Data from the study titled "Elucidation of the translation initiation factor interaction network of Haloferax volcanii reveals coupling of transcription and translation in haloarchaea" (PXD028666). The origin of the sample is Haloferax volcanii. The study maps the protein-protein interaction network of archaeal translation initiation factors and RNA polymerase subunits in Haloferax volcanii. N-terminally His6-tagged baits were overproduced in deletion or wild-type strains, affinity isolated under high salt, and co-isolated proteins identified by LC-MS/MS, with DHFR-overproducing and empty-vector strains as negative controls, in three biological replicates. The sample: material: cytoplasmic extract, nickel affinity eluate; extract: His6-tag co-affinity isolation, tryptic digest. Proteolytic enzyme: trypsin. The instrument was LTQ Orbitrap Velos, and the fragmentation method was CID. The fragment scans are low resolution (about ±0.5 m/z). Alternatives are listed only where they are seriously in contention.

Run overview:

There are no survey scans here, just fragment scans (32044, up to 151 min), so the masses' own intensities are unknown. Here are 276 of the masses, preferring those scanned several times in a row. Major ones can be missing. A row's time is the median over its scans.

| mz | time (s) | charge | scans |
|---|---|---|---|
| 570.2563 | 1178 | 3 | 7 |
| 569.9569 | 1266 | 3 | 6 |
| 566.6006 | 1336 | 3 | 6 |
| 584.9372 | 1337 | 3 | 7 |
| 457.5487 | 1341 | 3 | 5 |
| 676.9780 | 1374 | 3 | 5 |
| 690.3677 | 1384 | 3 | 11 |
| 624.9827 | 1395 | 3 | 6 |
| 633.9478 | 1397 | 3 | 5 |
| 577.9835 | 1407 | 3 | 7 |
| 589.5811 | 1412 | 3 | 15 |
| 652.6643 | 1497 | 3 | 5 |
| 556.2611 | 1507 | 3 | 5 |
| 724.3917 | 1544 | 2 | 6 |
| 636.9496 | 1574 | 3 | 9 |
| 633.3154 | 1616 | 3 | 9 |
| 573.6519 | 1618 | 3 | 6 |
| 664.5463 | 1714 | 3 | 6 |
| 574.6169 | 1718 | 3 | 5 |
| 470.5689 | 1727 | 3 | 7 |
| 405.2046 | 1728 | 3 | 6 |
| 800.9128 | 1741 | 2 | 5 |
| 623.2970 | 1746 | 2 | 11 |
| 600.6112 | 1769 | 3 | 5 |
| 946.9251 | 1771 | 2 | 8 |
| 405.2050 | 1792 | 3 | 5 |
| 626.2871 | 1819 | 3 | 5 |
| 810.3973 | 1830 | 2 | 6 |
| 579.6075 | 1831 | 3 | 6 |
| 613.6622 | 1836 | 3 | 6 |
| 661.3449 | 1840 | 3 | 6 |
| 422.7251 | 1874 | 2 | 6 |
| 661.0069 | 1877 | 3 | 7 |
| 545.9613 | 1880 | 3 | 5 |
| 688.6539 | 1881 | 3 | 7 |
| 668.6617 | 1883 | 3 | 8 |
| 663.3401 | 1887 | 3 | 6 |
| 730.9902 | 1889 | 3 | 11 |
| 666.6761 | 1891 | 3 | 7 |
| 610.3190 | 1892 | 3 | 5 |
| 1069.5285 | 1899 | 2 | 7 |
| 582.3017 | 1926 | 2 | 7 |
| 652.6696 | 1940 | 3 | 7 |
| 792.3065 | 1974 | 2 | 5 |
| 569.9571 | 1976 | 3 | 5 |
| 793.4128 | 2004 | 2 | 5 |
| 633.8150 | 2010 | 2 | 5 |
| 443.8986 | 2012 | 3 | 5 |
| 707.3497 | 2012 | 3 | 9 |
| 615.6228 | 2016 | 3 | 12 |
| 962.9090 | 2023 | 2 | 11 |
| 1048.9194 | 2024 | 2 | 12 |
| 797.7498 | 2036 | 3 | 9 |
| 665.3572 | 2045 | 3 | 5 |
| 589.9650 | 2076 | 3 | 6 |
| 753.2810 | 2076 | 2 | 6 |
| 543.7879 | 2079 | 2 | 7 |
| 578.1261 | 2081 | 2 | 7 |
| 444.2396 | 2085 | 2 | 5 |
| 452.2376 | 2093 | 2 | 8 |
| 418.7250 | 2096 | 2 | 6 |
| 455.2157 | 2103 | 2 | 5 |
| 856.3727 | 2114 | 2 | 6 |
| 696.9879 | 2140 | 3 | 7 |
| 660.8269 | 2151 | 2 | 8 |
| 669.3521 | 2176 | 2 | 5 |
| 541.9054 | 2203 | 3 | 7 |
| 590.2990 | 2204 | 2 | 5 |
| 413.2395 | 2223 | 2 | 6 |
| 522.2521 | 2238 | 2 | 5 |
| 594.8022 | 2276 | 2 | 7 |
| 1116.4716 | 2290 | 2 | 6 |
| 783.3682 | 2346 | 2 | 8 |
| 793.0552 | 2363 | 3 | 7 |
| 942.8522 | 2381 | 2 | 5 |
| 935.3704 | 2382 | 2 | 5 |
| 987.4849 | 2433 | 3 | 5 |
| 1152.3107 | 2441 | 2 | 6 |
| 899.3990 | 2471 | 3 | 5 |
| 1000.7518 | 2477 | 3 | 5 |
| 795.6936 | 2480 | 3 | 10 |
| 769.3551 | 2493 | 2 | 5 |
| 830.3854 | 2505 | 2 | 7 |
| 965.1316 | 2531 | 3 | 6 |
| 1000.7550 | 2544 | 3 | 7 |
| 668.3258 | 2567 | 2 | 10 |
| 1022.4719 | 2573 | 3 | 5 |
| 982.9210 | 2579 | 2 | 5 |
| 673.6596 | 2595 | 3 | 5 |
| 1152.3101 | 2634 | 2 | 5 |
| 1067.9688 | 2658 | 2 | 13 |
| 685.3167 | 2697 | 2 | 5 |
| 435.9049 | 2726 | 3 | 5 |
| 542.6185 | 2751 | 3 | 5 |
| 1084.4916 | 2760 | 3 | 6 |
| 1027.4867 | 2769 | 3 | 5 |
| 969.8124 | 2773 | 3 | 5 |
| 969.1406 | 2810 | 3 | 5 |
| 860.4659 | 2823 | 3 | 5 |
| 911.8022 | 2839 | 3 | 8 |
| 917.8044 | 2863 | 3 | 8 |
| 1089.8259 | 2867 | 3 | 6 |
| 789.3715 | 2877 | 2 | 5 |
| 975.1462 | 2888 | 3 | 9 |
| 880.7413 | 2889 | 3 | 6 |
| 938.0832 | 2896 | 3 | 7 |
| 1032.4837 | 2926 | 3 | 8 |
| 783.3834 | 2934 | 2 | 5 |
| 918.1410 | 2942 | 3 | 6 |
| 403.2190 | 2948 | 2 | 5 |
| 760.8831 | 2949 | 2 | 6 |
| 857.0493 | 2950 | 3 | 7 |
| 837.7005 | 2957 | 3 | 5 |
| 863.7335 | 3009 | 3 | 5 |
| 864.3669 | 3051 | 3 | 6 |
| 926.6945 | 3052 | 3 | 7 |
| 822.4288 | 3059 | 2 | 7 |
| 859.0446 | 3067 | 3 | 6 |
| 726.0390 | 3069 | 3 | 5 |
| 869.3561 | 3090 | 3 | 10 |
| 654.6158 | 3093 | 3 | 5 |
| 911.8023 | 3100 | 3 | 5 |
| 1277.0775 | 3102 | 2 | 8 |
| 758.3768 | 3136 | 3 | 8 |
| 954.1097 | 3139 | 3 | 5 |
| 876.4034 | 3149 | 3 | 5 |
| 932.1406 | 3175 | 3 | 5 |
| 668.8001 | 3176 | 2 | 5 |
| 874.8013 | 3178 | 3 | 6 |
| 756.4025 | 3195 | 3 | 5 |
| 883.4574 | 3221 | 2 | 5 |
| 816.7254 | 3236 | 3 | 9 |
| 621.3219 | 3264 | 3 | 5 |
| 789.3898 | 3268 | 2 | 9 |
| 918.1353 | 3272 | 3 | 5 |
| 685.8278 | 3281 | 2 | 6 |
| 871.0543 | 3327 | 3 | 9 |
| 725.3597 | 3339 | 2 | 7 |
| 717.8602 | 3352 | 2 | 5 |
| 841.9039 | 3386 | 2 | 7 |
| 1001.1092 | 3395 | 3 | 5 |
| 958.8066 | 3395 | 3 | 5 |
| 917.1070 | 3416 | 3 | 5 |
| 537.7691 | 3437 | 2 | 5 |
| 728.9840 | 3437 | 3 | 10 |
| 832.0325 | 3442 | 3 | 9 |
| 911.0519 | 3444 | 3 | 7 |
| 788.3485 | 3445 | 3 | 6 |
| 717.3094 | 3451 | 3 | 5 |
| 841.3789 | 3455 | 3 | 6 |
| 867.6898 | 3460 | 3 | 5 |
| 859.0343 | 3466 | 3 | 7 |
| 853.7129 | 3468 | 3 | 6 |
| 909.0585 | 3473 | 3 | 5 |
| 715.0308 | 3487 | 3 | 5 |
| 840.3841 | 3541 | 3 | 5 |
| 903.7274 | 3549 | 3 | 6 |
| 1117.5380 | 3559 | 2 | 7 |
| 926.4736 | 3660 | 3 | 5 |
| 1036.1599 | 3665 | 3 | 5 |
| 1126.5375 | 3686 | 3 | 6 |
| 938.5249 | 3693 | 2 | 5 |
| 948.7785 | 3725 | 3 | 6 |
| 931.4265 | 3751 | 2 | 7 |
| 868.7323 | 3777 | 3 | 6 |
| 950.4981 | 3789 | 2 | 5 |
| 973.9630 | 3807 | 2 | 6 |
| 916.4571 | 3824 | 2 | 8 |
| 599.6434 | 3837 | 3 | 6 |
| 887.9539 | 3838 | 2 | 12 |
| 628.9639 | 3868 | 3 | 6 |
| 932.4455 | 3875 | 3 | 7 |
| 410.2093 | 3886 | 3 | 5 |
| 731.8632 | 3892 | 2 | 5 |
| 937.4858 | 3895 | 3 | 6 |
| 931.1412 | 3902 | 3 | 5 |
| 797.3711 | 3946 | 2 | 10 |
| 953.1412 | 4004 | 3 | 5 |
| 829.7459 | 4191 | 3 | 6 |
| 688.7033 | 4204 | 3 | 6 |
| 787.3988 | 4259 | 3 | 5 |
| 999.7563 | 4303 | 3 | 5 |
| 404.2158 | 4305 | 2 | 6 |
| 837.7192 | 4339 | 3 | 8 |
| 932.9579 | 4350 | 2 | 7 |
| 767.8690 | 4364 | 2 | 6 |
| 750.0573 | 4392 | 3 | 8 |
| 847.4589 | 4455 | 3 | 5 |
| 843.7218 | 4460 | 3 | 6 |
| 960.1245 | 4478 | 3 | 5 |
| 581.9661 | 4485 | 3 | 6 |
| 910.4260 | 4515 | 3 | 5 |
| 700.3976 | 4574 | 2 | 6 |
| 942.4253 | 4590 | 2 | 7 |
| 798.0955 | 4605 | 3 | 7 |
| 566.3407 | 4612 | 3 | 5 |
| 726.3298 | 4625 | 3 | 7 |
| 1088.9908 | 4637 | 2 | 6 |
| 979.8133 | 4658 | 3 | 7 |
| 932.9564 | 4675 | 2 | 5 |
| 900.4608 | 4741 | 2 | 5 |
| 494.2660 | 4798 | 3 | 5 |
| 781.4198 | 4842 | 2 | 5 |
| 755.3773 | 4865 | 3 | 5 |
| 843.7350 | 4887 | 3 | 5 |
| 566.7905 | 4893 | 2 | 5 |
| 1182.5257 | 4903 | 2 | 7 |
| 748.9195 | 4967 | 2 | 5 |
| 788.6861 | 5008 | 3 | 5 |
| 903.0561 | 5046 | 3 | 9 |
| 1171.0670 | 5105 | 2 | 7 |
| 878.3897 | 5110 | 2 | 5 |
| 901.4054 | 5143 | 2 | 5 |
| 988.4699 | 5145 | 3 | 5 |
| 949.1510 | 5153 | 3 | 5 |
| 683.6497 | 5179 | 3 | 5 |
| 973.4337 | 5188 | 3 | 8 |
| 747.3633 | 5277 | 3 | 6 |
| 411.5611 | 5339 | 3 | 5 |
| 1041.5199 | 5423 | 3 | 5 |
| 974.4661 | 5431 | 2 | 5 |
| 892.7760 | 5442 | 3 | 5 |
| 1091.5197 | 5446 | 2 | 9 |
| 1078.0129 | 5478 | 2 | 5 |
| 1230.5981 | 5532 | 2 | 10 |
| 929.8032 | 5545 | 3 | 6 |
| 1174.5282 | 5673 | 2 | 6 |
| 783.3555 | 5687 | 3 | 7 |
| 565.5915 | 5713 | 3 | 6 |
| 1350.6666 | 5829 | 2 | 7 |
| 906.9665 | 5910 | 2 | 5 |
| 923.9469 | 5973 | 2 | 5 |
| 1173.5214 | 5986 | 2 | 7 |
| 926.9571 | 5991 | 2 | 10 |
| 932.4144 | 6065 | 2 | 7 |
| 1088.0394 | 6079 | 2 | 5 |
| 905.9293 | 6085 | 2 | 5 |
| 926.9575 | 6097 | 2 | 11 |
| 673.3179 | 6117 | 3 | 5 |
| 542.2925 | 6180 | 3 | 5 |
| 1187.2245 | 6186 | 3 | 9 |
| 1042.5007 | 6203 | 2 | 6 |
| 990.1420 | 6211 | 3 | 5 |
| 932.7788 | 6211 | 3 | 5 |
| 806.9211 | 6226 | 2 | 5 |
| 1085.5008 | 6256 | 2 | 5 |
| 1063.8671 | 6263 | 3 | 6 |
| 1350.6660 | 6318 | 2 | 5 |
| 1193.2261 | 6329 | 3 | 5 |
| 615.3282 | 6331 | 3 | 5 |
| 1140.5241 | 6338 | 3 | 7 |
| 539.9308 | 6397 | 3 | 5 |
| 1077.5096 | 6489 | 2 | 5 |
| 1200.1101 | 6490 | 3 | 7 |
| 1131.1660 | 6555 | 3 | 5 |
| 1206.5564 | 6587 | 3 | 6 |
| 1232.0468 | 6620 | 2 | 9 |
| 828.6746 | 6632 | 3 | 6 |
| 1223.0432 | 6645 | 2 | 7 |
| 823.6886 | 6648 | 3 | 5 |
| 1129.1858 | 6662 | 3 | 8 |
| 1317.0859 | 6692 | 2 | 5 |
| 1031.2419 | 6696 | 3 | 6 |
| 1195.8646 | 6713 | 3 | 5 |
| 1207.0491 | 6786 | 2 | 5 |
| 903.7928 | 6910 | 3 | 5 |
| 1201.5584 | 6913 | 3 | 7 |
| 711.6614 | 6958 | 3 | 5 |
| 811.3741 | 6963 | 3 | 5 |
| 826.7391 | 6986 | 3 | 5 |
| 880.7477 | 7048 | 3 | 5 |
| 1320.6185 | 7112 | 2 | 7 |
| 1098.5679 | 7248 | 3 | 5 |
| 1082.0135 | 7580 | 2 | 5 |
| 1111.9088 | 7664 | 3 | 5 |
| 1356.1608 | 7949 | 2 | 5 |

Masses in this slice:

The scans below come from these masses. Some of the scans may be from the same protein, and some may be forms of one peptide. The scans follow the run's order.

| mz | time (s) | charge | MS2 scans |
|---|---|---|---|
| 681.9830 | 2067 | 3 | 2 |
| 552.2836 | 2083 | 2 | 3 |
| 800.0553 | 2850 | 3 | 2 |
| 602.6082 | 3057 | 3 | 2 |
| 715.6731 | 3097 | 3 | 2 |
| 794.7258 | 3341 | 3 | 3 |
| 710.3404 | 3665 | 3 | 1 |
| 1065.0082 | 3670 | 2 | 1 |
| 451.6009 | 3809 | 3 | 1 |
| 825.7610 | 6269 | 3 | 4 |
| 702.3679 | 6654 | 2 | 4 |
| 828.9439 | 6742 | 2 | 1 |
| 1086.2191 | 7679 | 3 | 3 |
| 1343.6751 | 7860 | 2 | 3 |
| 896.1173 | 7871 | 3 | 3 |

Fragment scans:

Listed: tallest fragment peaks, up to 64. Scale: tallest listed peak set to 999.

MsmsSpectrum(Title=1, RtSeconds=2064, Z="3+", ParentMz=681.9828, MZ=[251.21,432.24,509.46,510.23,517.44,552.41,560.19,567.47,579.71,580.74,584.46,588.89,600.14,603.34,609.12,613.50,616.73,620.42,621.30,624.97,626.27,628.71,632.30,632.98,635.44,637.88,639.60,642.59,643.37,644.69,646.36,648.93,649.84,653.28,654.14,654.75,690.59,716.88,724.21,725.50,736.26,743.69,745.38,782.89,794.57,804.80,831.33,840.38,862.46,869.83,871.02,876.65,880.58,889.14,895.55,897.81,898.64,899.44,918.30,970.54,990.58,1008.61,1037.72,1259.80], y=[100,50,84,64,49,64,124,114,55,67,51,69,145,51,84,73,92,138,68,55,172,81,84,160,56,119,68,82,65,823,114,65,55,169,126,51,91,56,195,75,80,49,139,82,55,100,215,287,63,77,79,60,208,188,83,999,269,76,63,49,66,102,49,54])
Potential peptides:
1) IHDGEIEIEKTKTEDGDD (99%)
Source protein: SUF system NifU family Fe-S cluster assembly protein (FQA18_07670, A0A558GBS9)
Annotation: 251.21 b(2); 552.41 b(5); 626.27 y(11)++; 637.88 b(17)+++; 644.69 y(17)+++; 690.59 y(12)++; 794.57 b(7); 840.38 y(15)++; 862.46 y(8)-H2O; 880.58 y(8); 897.81 y(16)++; 990.58 y(9)-H2O; 1008.61 y(9)

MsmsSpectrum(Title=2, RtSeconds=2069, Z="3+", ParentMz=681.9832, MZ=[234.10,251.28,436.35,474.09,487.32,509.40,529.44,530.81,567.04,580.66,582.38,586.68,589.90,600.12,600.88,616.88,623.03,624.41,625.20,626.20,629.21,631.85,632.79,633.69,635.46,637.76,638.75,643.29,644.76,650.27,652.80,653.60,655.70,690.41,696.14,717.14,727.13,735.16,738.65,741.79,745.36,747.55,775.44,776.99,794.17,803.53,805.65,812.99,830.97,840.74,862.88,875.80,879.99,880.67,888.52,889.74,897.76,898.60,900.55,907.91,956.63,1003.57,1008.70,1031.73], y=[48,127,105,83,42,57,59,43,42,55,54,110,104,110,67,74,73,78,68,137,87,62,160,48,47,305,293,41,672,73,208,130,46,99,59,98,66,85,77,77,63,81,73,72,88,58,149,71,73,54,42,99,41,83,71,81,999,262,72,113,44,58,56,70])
The same precursor as scan 1 and at about the same time. The peaks in common include that scan's b(2), b(17)+++, y(8), y(9), y(11)++, y(12)++, y(16)++ and y(17)+++.
Potential peptides:
1) IHDGEIEIEKTKTEDGDD (99%)
Source protein: SUF system NifU family Fe-S cluster assembly protein (FQA18_07670, A0A558GBS9)
Annotation: 251.28 b(2); 626.20 y(11)++; 637.76 b(17)+++; 644.76 y(17)+++; 690.41 y(12)++; 880.67 y(8); 889.74 b(16)-H2O++ or b(8)-H2O; 897.76 y(16)++; 1008.70 y(9)

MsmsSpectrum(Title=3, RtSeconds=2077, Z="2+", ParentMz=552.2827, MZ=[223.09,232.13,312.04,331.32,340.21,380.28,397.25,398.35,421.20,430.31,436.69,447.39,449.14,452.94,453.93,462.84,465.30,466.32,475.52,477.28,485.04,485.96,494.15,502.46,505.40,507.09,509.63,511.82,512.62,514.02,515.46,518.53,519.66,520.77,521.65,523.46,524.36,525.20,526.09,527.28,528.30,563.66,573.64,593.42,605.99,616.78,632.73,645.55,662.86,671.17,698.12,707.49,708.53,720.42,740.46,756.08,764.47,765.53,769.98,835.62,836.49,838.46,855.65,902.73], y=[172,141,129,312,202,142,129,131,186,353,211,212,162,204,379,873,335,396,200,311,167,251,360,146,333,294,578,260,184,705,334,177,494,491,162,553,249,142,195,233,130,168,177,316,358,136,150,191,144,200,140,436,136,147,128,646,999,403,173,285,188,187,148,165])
Potential peptides:
1) GPNAGNYVVGR (99%)
Source protein: 5'-nucleotidase SurE (surE, A0A8T5CGC0)
Annotation: 232.13 y(2); 331.32 y(3); 340.21 b(4); 380.28 b(5)-NH3; 397.25 b(5); 430.31 y(4); 475.52 y(9)++; 593.42 y(5); 707.49 y(6); 708.53 y(6) 13C; 764.47 y(7); 765.53 y(7) 13C; 835.62 y(8); 836.49 y(8) 13C

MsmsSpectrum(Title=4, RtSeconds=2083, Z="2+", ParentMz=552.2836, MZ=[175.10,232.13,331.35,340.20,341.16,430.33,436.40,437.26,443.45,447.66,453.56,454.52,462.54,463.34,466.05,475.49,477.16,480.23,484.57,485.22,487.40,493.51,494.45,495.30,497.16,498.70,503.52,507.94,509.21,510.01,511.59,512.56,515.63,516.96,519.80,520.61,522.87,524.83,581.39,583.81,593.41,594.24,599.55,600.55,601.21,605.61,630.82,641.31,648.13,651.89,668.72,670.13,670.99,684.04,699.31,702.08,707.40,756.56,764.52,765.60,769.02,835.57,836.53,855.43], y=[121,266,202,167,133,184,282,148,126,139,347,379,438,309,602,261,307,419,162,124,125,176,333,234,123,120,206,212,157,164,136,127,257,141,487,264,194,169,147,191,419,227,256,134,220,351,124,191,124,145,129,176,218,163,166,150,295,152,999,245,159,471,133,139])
The same precursor as scan 3 and at about the same time. Shared peaks include scan 3's y(2), y(3), y(4), y(5), y(6), y(7), y(8) and y(9)++.
Potential peptides:
1) GPNAGNYVVGR (99%)
Source protein: 5'-nucleotidase SurE (surE, A0A8T5CGC0)
Annotation: 175.10 y(1); 232.13 y(2); 331.35 y(3); 340.20 b(4); 430.33 y(4); 475.49 y(9)++; 593.41 y(5); 707.40 y(6); 764.52 y(7); 765.60 y(7) 13C; 835.57 y(8); 836.53 y(8) 13C; 855.43 b(9)-NH3

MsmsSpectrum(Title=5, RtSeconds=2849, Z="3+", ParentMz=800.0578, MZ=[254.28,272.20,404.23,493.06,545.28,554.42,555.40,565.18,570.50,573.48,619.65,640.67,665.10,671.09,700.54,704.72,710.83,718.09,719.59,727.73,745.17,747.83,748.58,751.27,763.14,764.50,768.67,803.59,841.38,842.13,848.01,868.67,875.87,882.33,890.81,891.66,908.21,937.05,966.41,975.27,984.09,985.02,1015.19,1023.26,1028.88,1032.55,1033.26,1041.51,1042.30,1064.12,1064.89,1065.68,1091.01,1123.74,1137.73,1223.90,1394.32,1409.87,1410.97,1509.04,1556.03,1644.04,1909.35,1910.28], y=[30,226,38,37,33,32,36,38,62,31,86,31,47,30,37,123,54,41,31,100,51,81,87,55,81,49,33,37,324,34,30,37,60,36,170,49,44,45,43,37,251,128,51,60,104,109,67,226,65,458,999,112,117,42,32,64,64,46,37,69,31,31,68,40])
Potential peptides:
1) AM(+15.99)VDGEVSVSPLAVHHGHATDPR (90%)
Source protein: 5'-nucleotidase SurE (surE, A0A8T5CGC0)
Annotation: 619.65 b(6); 700.54 b(7)-H2O; 704.72 y(13)++; 727.73 y(21)+++; 841.38 y(16)++; 890.81 y(8) or y(17)++; 1041.51 y(20)++; 1064.12 b(21)++; 1091.01 y(21)++; 1509.04 b(15); 1909.35 y(18); 1910.28 y(18) 13C

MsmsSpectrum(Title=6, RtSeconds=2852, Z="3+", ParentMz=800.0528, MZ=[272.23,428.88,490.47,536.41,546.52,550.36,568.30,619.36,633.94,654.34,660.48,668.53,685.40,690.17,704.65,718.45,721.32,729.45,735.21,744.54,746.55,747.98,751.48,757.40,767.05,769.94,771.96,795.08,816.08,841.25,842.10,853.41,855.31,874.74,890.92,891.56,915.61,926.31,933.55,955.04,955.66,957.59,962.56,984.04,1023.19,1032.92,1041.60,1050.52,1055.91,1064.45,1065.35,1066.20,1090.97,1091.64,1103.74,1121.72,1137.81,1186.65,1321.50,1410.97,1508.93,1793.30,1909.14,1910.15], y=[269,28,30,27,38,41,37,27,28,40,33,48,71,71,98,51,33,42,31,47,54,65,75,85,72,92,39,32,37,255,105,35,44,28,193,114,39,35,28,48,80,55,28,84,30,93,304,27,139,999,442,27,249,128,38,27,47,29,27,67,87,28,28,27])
Same precursor as scan 5 and at about the same time. Shared peaks include scan 5's b(6), b(15), b(21)++, y(13)++, y(16)++, y(18) and y(21)++.
Potential peptides:
1) AM(+15.99)VDGEVSVSPLAVHHGHATDPR (90%)
Source protein: 5'-nucleotidase SurE (surE, A0A8T5CGC0)
Annotation: 272.23 y(2); 619.36 b(6); 704.65 y(13)++; 718.45 b(7); 747.98 y(14)++; 841.25 y(16)++; 890.92 y(17)++; 955.04 y(18)++; 1064.45 b(21)++; 1090.97 y(21)++; 1508.93 b(15); 1909.14 y(18); 1910.15 y(18) 13C

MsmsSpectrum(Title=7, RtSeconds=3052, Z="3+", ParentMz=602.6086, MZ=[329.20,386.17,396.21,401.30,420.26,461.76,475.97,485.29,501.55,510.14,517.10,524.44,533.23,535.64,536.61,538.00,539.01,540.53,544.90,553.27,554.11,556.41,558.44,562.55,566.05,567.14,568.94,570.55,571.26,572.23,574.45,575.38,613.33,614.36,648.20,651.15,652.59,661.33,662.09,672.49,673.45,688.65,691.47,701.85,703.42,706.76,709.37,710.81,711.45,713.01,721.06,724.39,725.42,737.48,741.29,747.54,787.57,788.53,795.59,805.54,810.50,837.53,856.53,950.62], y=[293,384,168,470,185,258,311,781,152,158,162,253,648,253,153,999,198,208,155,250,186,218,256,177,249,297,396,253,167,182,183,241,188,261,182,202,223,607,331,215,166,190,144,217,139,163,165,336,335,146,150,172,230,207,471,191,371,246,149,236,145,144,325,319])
Potential peptides:
1) VTRPFADYDQQVDHD (99%)
Source protein: 5'-nucleotidase SurE (surE, A0A8T5CGC0)
Annotation: 386.17 y(3); 475.97 b(8)++; 485.29 y(4); 533.23 b(9)++; 613.33 y(5); 661.33 b(11)++; 672.49 b(6); 710.81 b(12)++; 724.39 y(6)-NH3; 725.42 y(12)++; 741.29 y(6); 787.57 b(7); 788.53 b(7) 13C; 856.53 y(7); 950.62 b(8)

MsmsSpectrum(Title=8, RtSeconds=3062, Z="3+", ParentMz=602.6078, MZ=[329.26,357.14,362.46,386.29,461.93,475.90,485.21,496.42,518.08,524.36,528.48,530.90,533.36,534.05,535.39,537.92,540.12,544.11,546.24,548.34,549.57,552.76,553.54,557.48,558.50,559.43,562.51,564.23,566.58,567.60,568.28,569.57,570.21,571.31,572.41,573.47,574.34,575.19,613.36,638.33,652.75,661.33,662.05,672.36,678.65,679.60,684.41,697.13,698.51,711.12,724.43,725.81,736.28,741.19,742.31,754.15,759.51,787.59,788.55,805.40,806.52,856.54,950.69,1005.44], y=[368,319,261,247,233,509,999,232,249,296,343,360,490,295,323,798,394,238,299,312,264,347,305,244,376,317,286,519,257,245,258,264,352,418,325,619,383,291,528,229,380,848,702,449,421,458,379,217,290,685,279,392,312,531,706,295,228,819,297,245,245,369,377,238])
The same precursor as scan 7 and at about the same time. The peaks in common include that scan's b(9)++, b(11)++, b(12)++, y(3), y(4), y(5), y(6) and y(7).
Potential peptides:
1) VTRPFADYDQQVDHD (99%)
Source protein: 5'-nucleotidase SurE (surE, A0A8T5CGC0)
Annotation: 329.26 a(3); 386.29 y(3); 475.90 b(8)++; 485.21 y(4); 524.36 b(9)-H2O++; 533.36 b(9)++; 613.36 y(5); 661.33 b(11)++; 672.36 b(6); 711.12 b(12)++; 724.43 y(6)-NH3; 741.19 y(6); 759.51 b(13)-H2O++ or a(7); 787.59 b(7); 788.55 b(7) 13C; 856.54 y(7); 950.69 b(8)

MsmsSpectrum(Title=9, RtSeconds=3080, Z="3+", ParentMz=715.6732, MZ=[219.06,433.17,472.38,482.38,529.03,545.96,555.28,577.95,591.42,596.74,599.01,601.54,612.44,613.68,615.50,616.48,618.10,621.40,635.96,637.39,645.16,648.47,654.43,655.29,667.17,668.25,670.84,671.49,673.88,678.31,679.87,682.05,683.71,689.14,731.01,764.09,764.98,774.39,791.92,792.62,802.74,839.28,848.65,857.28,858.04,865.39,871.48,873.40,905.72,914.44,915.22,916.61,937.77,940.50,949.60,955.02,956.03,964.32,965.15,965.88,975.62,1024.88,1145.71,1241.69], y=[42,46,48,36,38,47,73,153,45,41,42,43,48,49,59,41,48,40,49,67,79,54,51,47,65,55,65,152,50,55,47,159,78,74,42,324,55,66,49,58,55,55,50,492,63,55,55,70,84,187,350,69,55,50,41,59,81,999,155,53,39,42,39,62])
Compared with scan 6, the neutral mass is about 253.14 Da lighter. Shifted by that mass, divided by the ion's charge: that scan's y(13)++ to 577.95 (y(11)++ here), y(14)++ to 621.40 (y(12)++ here), y(17)++ to 764.09 (y(15)++ here), y(21)++ to 964.32 (y(19)++ here).
Potential peptides:
1) AM(+15.99)VDGEVSVSPLAVHHGHATD (99%)
Source protein: 5'-nucleotidase SurE (surE, A0A8T5CGC0)
Annotation: 219.06 b(2); 433.17 b(4); 577.95 y(11)++; 621.40 y(12)++; 637.39 y(6); 764.09 y(15)++; 774.39 y(7); 857.28 y(17)++; 873.40 y(8); 905.72 y(18)-H2O++; 914.44 y(18)++; 956.03 b(19)++; 964.32 y(19)++; 1241.69 y(12)

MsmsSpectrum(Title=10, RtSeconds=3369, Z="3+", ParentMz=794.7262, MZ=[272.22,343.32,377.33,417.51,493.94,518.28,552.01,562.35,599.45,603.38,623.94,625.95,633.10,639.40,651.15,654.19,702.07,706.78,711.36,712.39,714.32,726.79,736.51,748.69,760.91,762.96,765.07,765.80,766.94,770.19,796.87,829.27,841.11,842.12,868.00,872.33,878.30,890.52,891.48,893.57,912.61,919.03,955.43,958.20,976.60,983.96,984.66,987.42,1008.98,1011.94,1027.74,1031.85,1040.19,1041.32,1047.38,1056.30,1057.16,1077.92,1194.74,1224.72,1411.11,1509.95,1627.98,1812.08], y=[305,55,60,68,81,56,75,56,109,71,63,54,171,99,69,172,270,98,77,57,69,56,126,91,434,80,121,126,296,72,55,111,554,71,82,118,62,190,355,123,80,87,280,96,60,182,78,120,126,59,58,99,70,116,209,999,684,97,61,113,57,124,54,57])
Relative to scan 6, this peptide measures about 15.98 Da lighter. Recurring here: that scan's y(2), y(16)++ and y(18)++. Shifted by that mass, divided by the ion's charge: scan 6's b(6) to 603.38, b(21)++ to 1056.30.
Potential peptides:
1) AMVDGEVSVSPLAVHHGHATDPR (99%)
Source protein: 5'-nucleotidase SurE (surE, A0A8T5CGC0)
Annotation: 272.22 y(2); 377.33 y(7)++; 599.45 y(11)++; 603.38 b(6); 736.51 y(7)-NH3; 841.11 y(16)++; 872.33 y(8)-H2O; 890.52 y(8) or y(17)++; 912.61 b(18)++; 955.43 y(18)++; 983.96 y(19)++; 1027.74 y(9); 1041.32 y(20)++; 1056.30 b(21)++

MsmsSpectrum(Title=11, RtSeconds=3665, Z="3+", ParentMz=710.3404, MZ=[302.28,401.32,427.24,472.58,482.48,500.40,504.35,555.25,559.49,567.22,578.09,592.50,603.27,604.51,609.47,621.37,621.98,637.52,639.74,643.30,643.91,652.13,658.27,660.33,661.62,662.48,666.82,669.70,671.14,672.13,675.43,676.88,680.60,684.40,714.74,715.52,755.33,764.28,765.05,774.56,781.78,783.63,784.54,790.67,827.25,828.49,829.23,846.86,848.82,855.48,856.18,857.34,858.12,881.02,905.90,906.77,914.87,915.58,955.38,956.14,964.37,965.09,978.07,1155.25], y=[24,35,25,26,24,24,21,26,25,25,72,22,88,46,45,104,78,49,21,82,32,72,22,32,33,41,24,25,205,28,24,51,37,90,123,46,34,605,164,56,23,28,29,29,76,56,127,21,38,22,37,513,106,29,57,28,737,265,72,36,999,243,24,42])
Compared with scan 9, the neutral mass is about 16.00 Da lighter. The peaks in common include scan 9's y(6), y(7), y(11)++, y(12)++, y(15)++, y(17)++, y(18)++ and y(19)++.
Potential peptides:
1) AMVDGEVSVSPLAVHHGHATD (99%)
Source protein: 5'-nucleotidase SurE (surE, A0A8T5CGC0)
Annotation: 302.28 b(3); 482.48 y(5)-H2O; 500.40 y(5); 578.09 y(11)++; 603.27 b(6); 621.37 y(12)++; 637.52 y(6); 643.30 y(19)+++; 671.14 y(13)++; 684.40 b(7)-H2O; 714.74 y(14)++; 764.28 y(15)++; 774.56 y(7); 857.34 y(17)++; 914.87 y(18)++; 964.37 y(19)++

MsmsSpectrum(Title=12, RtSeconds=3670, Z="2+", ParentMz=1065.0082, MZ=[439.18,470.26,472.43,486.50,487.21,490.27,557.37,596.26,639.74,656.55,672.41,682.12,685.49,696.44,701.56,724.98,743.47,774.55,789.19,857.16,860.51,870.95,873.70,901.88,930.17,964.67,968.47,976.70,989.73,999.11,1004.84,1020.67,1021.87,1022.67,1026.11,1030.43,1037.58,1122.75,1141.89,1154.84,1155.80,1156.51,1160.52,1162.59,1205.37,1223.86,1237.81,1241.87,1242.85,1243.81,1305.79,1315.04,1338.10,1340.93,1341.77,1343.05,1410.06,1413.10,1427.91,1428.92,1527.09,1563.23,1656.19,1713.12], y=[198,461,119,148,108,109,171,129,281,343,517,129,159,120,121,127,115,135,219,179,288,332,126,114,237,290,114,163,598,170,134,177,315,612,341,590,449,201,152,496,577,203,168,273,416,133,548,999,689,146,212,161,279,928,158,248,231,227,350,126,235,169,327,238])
Relative to scan 9, the neutral mass is about 16.00 Da lighter. Recurring here: that scan's y(7), y(8), y(12) and y(17)++.
Potential peptides:
1) AMVDGEVSVSPLAVHHGHATD (60%)
2) other (40%)
Source protein: 5'-nucleotidase SurE (surE, A0A8T5CGC0), if the peptide is right
Annotation: 774.55 y(7); 857.16 y(17)++; 873.70 y(8); 1154.84 y(11); 1223.86 y(12)-H2O; 1241.87 y(12); 1242.85 y(12) 13C; 1340.93 y(13); 1341.77 y(13) 13C; 1427.91 y(14); 1428.92 y(14) 13C; 1527.09 y(15); 1656.19 y(16); 1713.12 y(17)

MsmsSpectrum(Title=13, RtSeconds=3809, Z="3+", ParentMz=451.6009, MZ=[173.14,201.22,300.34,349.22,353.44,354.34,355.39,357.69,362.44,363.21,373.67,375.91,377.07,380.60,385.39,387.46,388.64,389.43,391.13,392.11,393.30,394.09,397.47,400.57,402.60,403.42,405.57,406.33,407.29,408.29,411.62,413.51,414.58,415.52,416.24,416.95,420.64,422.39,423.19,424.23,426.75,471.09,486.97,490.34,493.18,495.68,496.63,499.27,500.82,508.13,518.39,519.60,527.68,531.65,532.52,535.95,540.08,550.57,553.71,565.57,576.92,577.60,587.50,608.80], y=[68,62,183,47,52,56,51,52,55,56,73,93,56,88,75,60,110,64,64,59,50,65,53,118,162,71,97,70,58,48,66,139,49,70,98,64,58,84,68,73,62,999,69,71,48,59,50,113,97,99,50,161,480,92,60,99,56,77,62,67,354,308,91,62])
Potential peptides:
1) SLVIPVEPSAKGR (40%)
2) other (60%)
Source protein: ParA family protein (JK351_18490, A0A8T5C5F8), if the peptide is right
Annotation: 201.22 b(2); 300.34 b(3); 422.39 y(8)++; 471.09 y(9)++; 527.68 y(10)++; 576.92 y(11)++

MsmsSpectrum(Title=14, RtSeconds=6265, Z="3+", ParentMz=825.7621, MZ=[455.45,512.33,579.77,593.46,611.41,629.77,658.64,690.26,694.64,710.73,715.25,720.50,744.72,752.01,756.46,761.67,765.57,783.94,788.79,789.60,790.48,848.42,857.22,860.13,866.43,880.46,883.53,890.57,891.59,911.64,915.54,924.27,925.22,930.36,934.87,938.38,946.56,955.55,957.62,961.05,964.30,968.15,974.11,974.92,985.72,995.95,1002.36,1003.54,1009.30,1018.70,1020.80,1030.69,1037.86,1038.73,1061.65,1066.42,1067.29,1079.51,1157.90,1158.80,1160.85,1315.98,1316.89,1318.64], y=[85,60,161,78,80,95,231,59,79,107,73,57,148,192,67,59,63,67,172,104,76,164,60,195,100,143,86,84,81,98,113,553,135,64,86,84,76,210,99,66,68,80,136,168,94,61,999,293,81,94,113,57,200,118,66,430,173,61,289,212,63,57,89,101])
Potential peptides:
1) SGTVGAGVEAAFLGTPAVAVSSYHAR (90%)
Source protein: 5'-nucleotidase SurE (surE, A0A8T5CGC0)
Annotation: 512.33 b(7)-H2O; 611.41 b(8)-H2O; 658.64 y(13)++; 720.50 y(6); 788.79 y(15)++; 890.57 y(8); 924.27 y(18)++; 1002.36 y(20)++; 1037.86 y(21)++; 1066.42 y(22)++; 1318.64 b(15)

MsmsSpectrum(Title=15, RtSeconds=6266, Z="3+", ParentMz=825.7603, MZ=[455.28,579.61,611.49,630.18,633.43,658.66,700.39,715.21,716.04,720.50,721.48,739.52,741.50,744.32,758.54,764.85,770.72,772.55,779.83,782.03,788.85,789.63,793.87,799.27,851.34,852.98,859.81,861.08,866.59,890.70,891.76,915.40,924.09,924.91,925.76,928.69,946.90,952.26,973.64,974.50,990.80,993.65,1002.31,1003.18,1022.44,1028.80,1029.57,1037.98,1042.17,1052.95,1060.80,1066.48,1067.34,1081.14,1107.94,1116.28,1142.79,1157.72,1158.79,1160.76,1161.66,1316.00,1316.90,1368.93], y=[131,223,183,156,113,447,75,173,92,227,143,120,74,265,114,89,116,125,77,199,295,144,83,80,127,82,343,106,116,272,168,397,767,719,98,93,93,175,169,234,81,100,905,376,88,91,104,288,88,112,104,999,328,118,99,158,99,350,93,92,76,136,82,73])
The same precursor as scan 14 and at about the same time. Recurring here: that scan's y(6), y(8), y(13)++, y(15)++, y(18)++, y(20)++ and y(22)++.
Potential peptides:
1) SGTVGAGVEAAFLGTPAVAVSSYHAR (99%)
Source protein: 5'-nucleotidase SurE (surE, A0A8T5CGC0)
Annotation: 455.28 b(6)-H2O; 579.61 y(11)++; 611.49 b(8)-H2O; 630.18 y(12)++; 633.43 y(5); 658.66 y(13)++; 715.21 y(14)++; 720.50 y(6); 741.50 b(9)-NH3; 744.32 b(17)++ or y(23)+++; 758.54 b(9); 788.85 y(15)++; 793.87 b(18)++; 859.81 y(17)++; 890.70 y(8); 891.76 y(8) 13C; 924.09 y(18)++; 973.64 y(19)++; 1002.31 y(20)++; 1029.57 b(12)-H2O; 1060.80 y(10); 1066.48 y(22)++; 1157.72 y(11); 1158.79 y(11) 13C; 1160.76 b(13); 1161.66 b(13) 13C

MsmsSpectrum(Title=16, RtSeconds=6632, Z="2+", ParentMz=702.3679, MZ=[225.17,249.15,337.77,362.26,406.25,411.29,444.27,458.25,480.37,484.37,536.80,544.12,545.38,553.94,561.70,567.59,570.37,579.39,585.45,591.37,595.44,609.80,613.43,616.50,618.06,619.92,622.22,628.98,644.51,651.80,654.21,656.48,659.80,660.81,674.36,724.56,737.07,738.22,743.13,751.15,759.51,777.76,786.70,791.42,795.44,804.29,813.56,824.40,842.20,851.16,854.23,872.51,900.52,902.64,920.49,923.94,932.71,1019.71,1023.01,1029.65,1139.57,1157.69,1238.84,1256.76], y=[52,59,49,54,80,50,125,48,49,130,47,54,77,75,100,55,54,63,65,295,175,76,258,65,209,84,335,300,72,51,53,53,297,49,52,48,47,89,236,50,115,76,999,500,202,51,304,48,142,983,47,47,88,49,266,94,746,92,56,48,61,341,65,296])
Potential peptides:
1) LASIVESLSEQVE (99%)
Source protein: 5'-nucleotidase SurE (surE, A0A8T5CGC0)
Annotation: 484.37 b(5); 585.45 a(6); 591.37 y(5); 595.44 b(6)-H2O; 613.43 b(6); 791.42 y(7); 795.44 b(8)-H2O; 813.56 b(8); 900.52 b(9); 920.49 y(8); 1019.71 y(9); 1029.65 b(10); 1139.57 b(11)-H2O; 1157.69 b(11); 1238.84 b(12)-H2O; 1256.76 b(12)

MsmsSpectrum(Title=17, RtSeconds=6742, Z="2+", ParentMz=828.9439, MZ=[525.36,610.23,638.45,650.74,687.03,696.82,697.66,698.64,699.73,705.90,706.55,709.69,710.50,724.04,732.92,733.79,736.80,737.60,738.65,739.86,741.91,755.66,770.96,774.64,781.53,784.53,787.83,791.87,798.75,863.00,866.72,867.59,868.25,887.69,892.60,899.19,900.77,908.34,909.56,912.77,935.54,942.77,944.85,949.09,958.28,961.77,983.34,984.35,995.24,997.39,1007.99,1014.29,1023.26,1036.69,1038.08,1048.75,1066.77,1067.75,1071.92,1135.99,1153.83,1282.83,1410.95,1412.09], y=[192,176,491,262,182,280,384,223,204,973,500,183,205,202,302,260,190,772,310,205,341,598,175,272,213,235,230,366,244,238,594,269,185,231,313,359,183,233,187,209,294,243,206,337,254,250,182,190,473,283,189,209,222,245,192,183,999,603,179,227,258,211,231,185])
Compared with scan 16, this peptide measures about 253.15 Da heavier. Moved by the same mass: that scan's b(5) to 737.60 (b(7) here), b(6) to 866.72 (b(8) here), b(8) to 1066.77 (b(10) here), b(9) to 1153.83 (b(11) here), b(10) to 1282.83 (b(12) here).
Potential peptides:
1) PRLASIVESLSEQVE (99%)
Source protein: 5'-nucleotidase SurE (surE, A0A8T5CGC0)
Annotation: 525.36 b(5); 638.45 b(6); 737.60 b(7); 738.65 b(7) 13C; 755.66 b(14)++; 866.72 b(8); 867.59 b(8) 13C; 1048.75 b(10)-H2O; 1066.77 b(10); 1067.75 b(10) 13C; 1153.83 b(11); 1282.83 b(12); 1410.95 b(13); 1412.09 b(13) 13C

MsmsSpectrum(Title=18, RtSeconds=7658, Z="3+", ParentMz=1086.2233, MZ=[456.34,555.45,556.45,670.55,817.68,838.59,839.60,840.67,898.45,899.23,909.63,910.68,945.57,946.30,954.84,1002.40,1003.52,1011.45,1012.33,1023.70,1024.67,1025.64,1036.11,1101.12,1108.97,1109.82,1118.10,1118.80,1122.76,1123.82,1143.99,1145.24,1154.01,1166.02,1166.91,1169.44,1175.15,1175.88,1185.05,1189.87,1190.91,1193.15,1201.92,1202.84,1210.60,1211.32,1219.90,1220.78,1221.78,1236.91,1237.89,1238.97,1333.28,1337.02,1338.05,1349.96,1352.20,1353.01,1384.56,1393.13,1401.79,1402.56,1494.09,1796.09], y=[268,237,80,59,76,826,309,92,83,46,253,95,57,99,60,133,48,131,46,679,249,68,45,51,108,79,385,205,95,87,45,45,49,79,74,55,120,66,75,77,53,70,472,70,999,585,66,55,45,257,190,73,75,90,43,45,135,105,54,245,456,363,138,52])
Potential peptides:
1) ALTERVFGTDVFDEVDLLNVNAPADVPSPR (90%)
Source protein: 5'-nucleotidase SurE (surE, A0A8T5CGC0)
Annotation: 456.34 y(4); 555.45 y(5); 556.45 y(5) 13C; 817.68 b(7); 838.59 y(8); 839.60 y(8) 13C; 909.63 y(9); 910.68 y(9) 13C; 945.57 b(17)-H2O++; 954.84 b(17)++; 1002.40 b(18)-H2O++; 1011.45 b(18)++; 1023.70 y(10); 1024.67 y(10) 13C; 1108.97 b(20)-H2O++; 1122.76 y(11); 1189.87 b(11); 1190.91 b(11) 13C; 1210.60 b(22)++; 1236.91 y(12); 1237.89 y(12) 13C; 1337.02 b(12); 1338.05 b(12) 13C; 1349.96 y(13)

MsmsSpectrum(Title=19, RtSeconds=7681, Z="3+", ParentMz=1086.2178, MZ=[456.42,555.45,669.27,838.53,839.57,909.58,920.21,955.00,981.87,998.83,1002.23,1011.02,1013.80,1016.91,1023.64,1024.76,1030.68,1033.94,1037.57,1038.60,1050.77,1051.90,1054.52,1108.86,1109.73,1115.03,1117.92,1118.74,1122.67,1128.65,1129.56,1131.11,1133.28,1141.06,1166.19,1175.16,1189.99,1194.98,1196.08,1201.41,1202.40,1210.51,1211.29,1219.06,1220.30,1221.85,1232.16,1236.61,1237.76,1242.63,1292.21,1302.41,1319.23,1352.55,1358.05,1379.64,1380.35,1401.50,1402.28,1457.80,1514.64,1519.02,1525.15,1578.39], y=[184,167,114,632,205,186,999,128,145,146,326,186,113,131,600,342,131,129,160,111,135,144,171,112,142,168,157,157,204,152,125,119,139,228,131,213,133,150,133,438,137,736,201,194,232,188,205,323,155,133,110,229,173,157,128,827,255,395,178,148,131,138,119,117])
Same precursor as scan 18 and at about the same time. Recurring here: that scan's b(22)++, y(4), y(5), y(8), y(9), y(10), y(11) and y(12).
Potential peptides:
1) ALTERVFGTDVFDEVDLLNVNAPADVPSPR (90%)
Source protein: 5'-nucleotidase SurE (surE, A0A8T5CGC0)
Annotation: 456.42 y(4); 555.45 y(5); 838.53 y(8); 839.57 y(8) 13C; 909.58 y(9); 1002.23 b(18)-H2O++; 1011.02 b(18)++; 1023.64 y(10); 1024.76 y(10) 13C; 1108.86 b(20)-H2O++; 1117.92 b(20)++; 1122.67 y(11); 1201.41 b(22)-H2O++; 1210.51 b(22)++; 1236.61 y(12); 1237.76 y(12) 13C; 1401.50 b(26)++

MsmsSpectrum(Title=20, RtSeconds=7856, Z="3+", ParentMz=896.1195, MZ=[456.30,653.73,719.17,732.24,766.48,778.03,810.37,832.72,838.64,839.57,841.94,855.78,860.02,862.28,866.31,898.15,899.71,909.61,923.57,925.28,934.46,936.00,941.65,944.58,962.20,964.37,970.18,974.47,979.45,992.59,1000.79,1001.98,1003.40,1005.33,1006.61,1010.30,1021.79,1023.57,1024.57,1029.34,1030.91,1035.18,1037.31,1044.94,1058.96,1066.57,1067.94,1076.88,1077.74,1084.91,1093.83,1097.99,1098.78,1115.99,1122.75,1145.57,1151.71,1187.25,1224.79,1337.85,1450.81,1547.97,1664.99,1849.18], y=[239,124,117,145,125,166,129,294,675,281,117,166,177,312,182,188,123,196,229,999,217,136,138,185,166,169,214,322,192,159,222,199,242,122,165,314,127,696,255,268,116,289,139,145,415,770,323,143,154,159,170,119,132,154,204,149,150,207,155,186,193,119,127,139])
Against scan 19, the neutral mass is about 570.29 Da lighter. Shared peaks include that scan's y(4), y(8), y(9), y(10) and y(11). Moved by the same mass, divided by the ion's charge: scan 19's b(20)++ to 832.72 (b(15)++ here), b(22)++ to 925.28 (b(17)++ here), b(26)++ to 1115.99 (b(21)++ here).
Potential peptides:
1) VFGTDVFDEVDLLNVNAPADVPSPR (90%)
Source protein: 5'-nucleotidase SurE (surE, A0A8T5CGC0)
Annotation: 456.30 y(4); 732.24 y(14)++; 766.48 b(7); 832.72 b(15)++; 838.64 y(8); 839.57 y(8) 13C; 909.61 y(9); 925.28 b(17)++; 992.59 b(9)-H2O; 1006.61 y(10)-NH3; 1023.57 y(10); 1024.57 y(10) 13C; 1066.57 b(20)++; 1115.99 b(21)++; 1122.75 y(11); 1337.85 b(12); 1450.81 b(13)

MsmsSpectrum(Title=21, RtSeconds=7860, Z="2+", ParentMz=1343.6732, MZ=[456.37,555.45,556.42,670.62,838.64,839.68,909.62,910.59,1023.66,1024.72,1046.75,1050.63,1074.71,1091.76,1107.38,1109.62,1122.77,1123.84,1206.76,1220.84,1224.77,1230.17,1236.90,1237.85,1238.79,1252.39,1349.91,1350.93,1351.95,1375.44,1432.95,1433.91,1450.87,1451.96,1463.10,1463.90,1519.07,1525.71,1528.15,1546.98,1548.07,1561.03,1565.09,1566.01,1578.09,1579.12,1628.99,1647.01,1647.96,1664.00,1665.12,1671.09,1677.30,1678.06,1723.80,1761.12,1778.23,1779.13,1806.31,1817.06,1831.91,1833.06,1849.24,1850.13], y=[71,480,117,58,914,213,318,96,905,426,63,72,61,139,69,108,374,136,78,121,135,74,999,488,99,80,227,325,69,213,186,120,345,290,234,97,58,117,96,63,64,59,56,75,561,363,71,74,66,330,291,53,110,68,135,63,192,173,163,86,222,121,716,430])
The same neutral mass as scan 20, at another charge and at about the same time. The peaks in common include that scan's b(13), y(4), y(8), y(9), y(10) and y(11).
Potential peptides:
1) VFGTDVFDEVDLLNVNAPADVPSPR (99%)
Source protein: 5'-nucleotidase SurE (surE, A0A8T5CGC0)
Annotation: 456.37 y(4); 555.45 y(5); 556.42 y(5) 13C; 670.62 y(6); 838.64 y(8); 839.68 y(8) 13C; 909.62 y(9); 910.59 y(9) 13C; 1023.66 y(10); 1024.72 y(10) 13C; 1091.76 b(10)-H2O; 1109.62 b(10); 1122.77 y(11); 1123.84 y(11) 13C; 1206.76 b(11)-H2O; 1220.84 y(23)++; 1224.77 b(11); 1236.90 y(12); 1237.85 y(12) 13C; 1349.91 y(13); 1432.95 b(13)-H2O; 1433.91 b(13)-H2O 13C; 1450.87 b(13); 1451.96 b(13) 13C; 1463.10 y(14); 1546.98 b(14)-H2O; 1548.07 b(14)-H2O 13C; 1561.03 y(15)-NH3; 1565.09 b(14); 1578.09 y(15); 1579.12 y(15) 13C; 1647.01 b(15)-NH3; 1647.96 b(15)-NH3 13C; 1664.00 b(15); 1665.12 b(15) 13C; 1761.12 b(16)-NH3; 1806.31 y(17); 1849.24 b(17); 1850.13 b(17) 13C

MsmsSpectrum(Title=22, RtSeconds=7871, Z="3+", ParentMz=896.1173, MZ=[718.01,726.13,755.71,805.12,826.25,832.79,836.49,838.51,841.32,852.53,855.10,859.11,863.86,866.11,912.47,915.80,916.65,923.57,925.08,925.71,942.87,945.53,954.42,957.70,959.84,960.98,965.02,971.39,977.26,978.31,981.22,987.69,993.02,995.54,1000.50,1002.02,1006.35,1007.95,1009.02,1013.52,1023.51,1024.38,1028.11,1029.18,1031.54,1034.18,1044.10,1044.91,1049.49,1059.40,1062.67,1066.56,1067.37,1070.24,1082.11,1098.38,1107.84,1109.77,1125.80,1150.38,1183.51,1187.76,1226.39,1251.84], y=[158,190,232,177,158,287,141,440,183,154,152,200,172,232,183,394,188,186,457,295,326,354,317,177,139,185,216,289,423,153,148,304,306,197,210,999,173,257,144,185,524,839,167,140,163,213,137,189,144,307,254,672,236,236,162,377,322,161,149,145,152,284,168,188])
The same precursor as scan 20 and at about the same time. Shared peaks include scan 20's b(17)++, b(20)++, y(8) and y(10).
Potential peptides:
1) VFGTDVFDEVDLLNVNAPADVPSPR (60%)
2) other (40%)
Source protein: 5'-nucleotidase SurE (surE, A0A8T5CGC0), if the peptide is right
Annotation: 726.13 b(13)++; 838.51 y(8); 925.08 b(17)++; 960.98 y(18)++; 1023.51 y(10); 1066.56 b(20)++

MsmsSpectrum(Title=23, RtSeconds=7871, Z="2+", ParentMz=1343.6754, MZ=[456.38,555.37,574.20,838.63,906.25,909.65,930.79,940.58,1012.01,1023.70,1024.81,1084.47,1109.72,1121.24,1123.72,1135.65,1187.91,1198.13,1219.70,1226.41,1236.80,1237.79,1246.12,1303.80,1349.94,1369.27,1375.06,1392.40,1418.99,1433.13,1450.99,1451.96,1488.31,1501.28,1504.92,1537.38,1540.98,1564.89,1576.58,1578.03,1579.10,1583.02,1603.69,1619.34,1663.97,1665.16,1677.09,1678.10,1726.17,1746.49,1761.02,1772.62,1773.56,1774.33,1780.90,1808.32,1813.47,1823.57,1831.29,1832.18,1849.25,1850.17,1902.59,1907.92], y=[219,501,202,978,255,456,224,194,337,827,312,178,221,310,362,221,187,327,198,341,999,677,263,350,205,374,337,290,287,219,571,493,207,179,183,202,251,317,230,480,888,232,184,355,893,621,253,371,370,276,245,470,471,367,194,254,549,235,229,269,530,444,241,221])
Same neutral mass as scan 20, in a different charge state and at about the same time. Shared peaks include scan 20's b(13), y(4), y(8), y(9) and y(10).
Potential peptides:
1) VFGTDVFDEVDLLNVNAPADVPSPR (90%)
Source protein: 5'-nucleotidase SurE (surE, A0A8T5CGC0)
Annotation: 456.38 y(4); 555.37 y(5); 838.63 y(8); 909.65 y(9); 1023.70 y(10); 1024.81 y(10) 13C; 1084.47 y(20)++; 1109.72 b(10); 1219.70 y(12)-NH3; 1236.80 y(12); 1237.79 y(12) 13C; 1349.94 y(13); 1450.99 b(13); 1451.96 b(13) 13C; 1564.89 b(14); 1578.03 y(15); 1663.97 b(15); 1665.16 b(15) 13C; 1677.09 y(16); 1761.02 b(16)-NH3

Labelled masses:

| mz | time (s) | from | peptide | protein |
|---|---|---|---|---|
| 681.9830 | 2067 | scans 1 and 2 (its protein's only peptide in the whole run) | IHDGEIEIEKTKTEDGDD | SUF system NifU family Fe-S cluster assembly protein (A0A558GBS9) (rests on one peptide) |
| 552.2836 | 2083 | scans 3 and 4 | GPNAGNYVVGR | surE |
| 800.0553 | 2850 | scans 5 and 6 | AM(+15.99)VDGEVSVSPLAVHHGHATDPR | surE |
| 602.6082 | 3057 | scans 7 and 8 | VTRPFADYDQQVDHD | surE |
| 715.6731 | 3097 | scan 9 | AM(+15.99)VDGEVSVSPLAVHHGHATD | surE |
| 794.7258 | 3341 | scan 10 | AMVDGEVSVSPLAVHHGHATDPR | surE |
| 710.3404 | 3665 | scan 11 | AMVDGEVSVSPLAVHHGHATD | surE |
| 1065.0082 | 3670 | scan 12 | AMVDGEVSVSPLAVHHGHATD (uncertain) | surE, if the peptide is right |
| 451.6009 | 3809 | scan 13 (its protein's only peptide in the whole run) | SLVIPVEPSAKGR (only a guess) | ParA family protein (A0A8T5C5F8), if the peptide is right (rests on one peptide) |
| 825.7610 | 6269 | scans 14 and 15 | SGTVGAGVEAAFLGTPAVAVSSYHAR | surE |
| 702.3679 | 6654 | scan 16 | LASIVESLSEQVE | surE |
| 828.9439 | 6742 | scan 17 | PRLASIVESLSEQVE | surE |
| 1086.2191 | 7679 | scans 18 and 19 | ALTERVFGTDVFDEVDLLNVNAPADVPSPR | surE |
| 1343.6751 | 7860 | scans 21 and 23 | VFGTDVFDEVDLLNVNAPADVPSPR | surE |
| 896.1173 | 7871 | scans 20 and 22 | VFGTDVFDEVDLLNVNAPADVPSPR | surE |

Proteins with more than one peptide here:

- Scans 3, 4, 5, 6, 7, 8, 9, 10, 11, 14, 15, 16, 17, 18, 19, 20, 21 and 23: 9 peptides of 5'-nucleotidase SurE (surE, A0A8T5CGC0). These scans cover residues 100-136, 157-186, 189-203 and 260-295 of its 295 residues. Scans 12 and 22 may belong here too.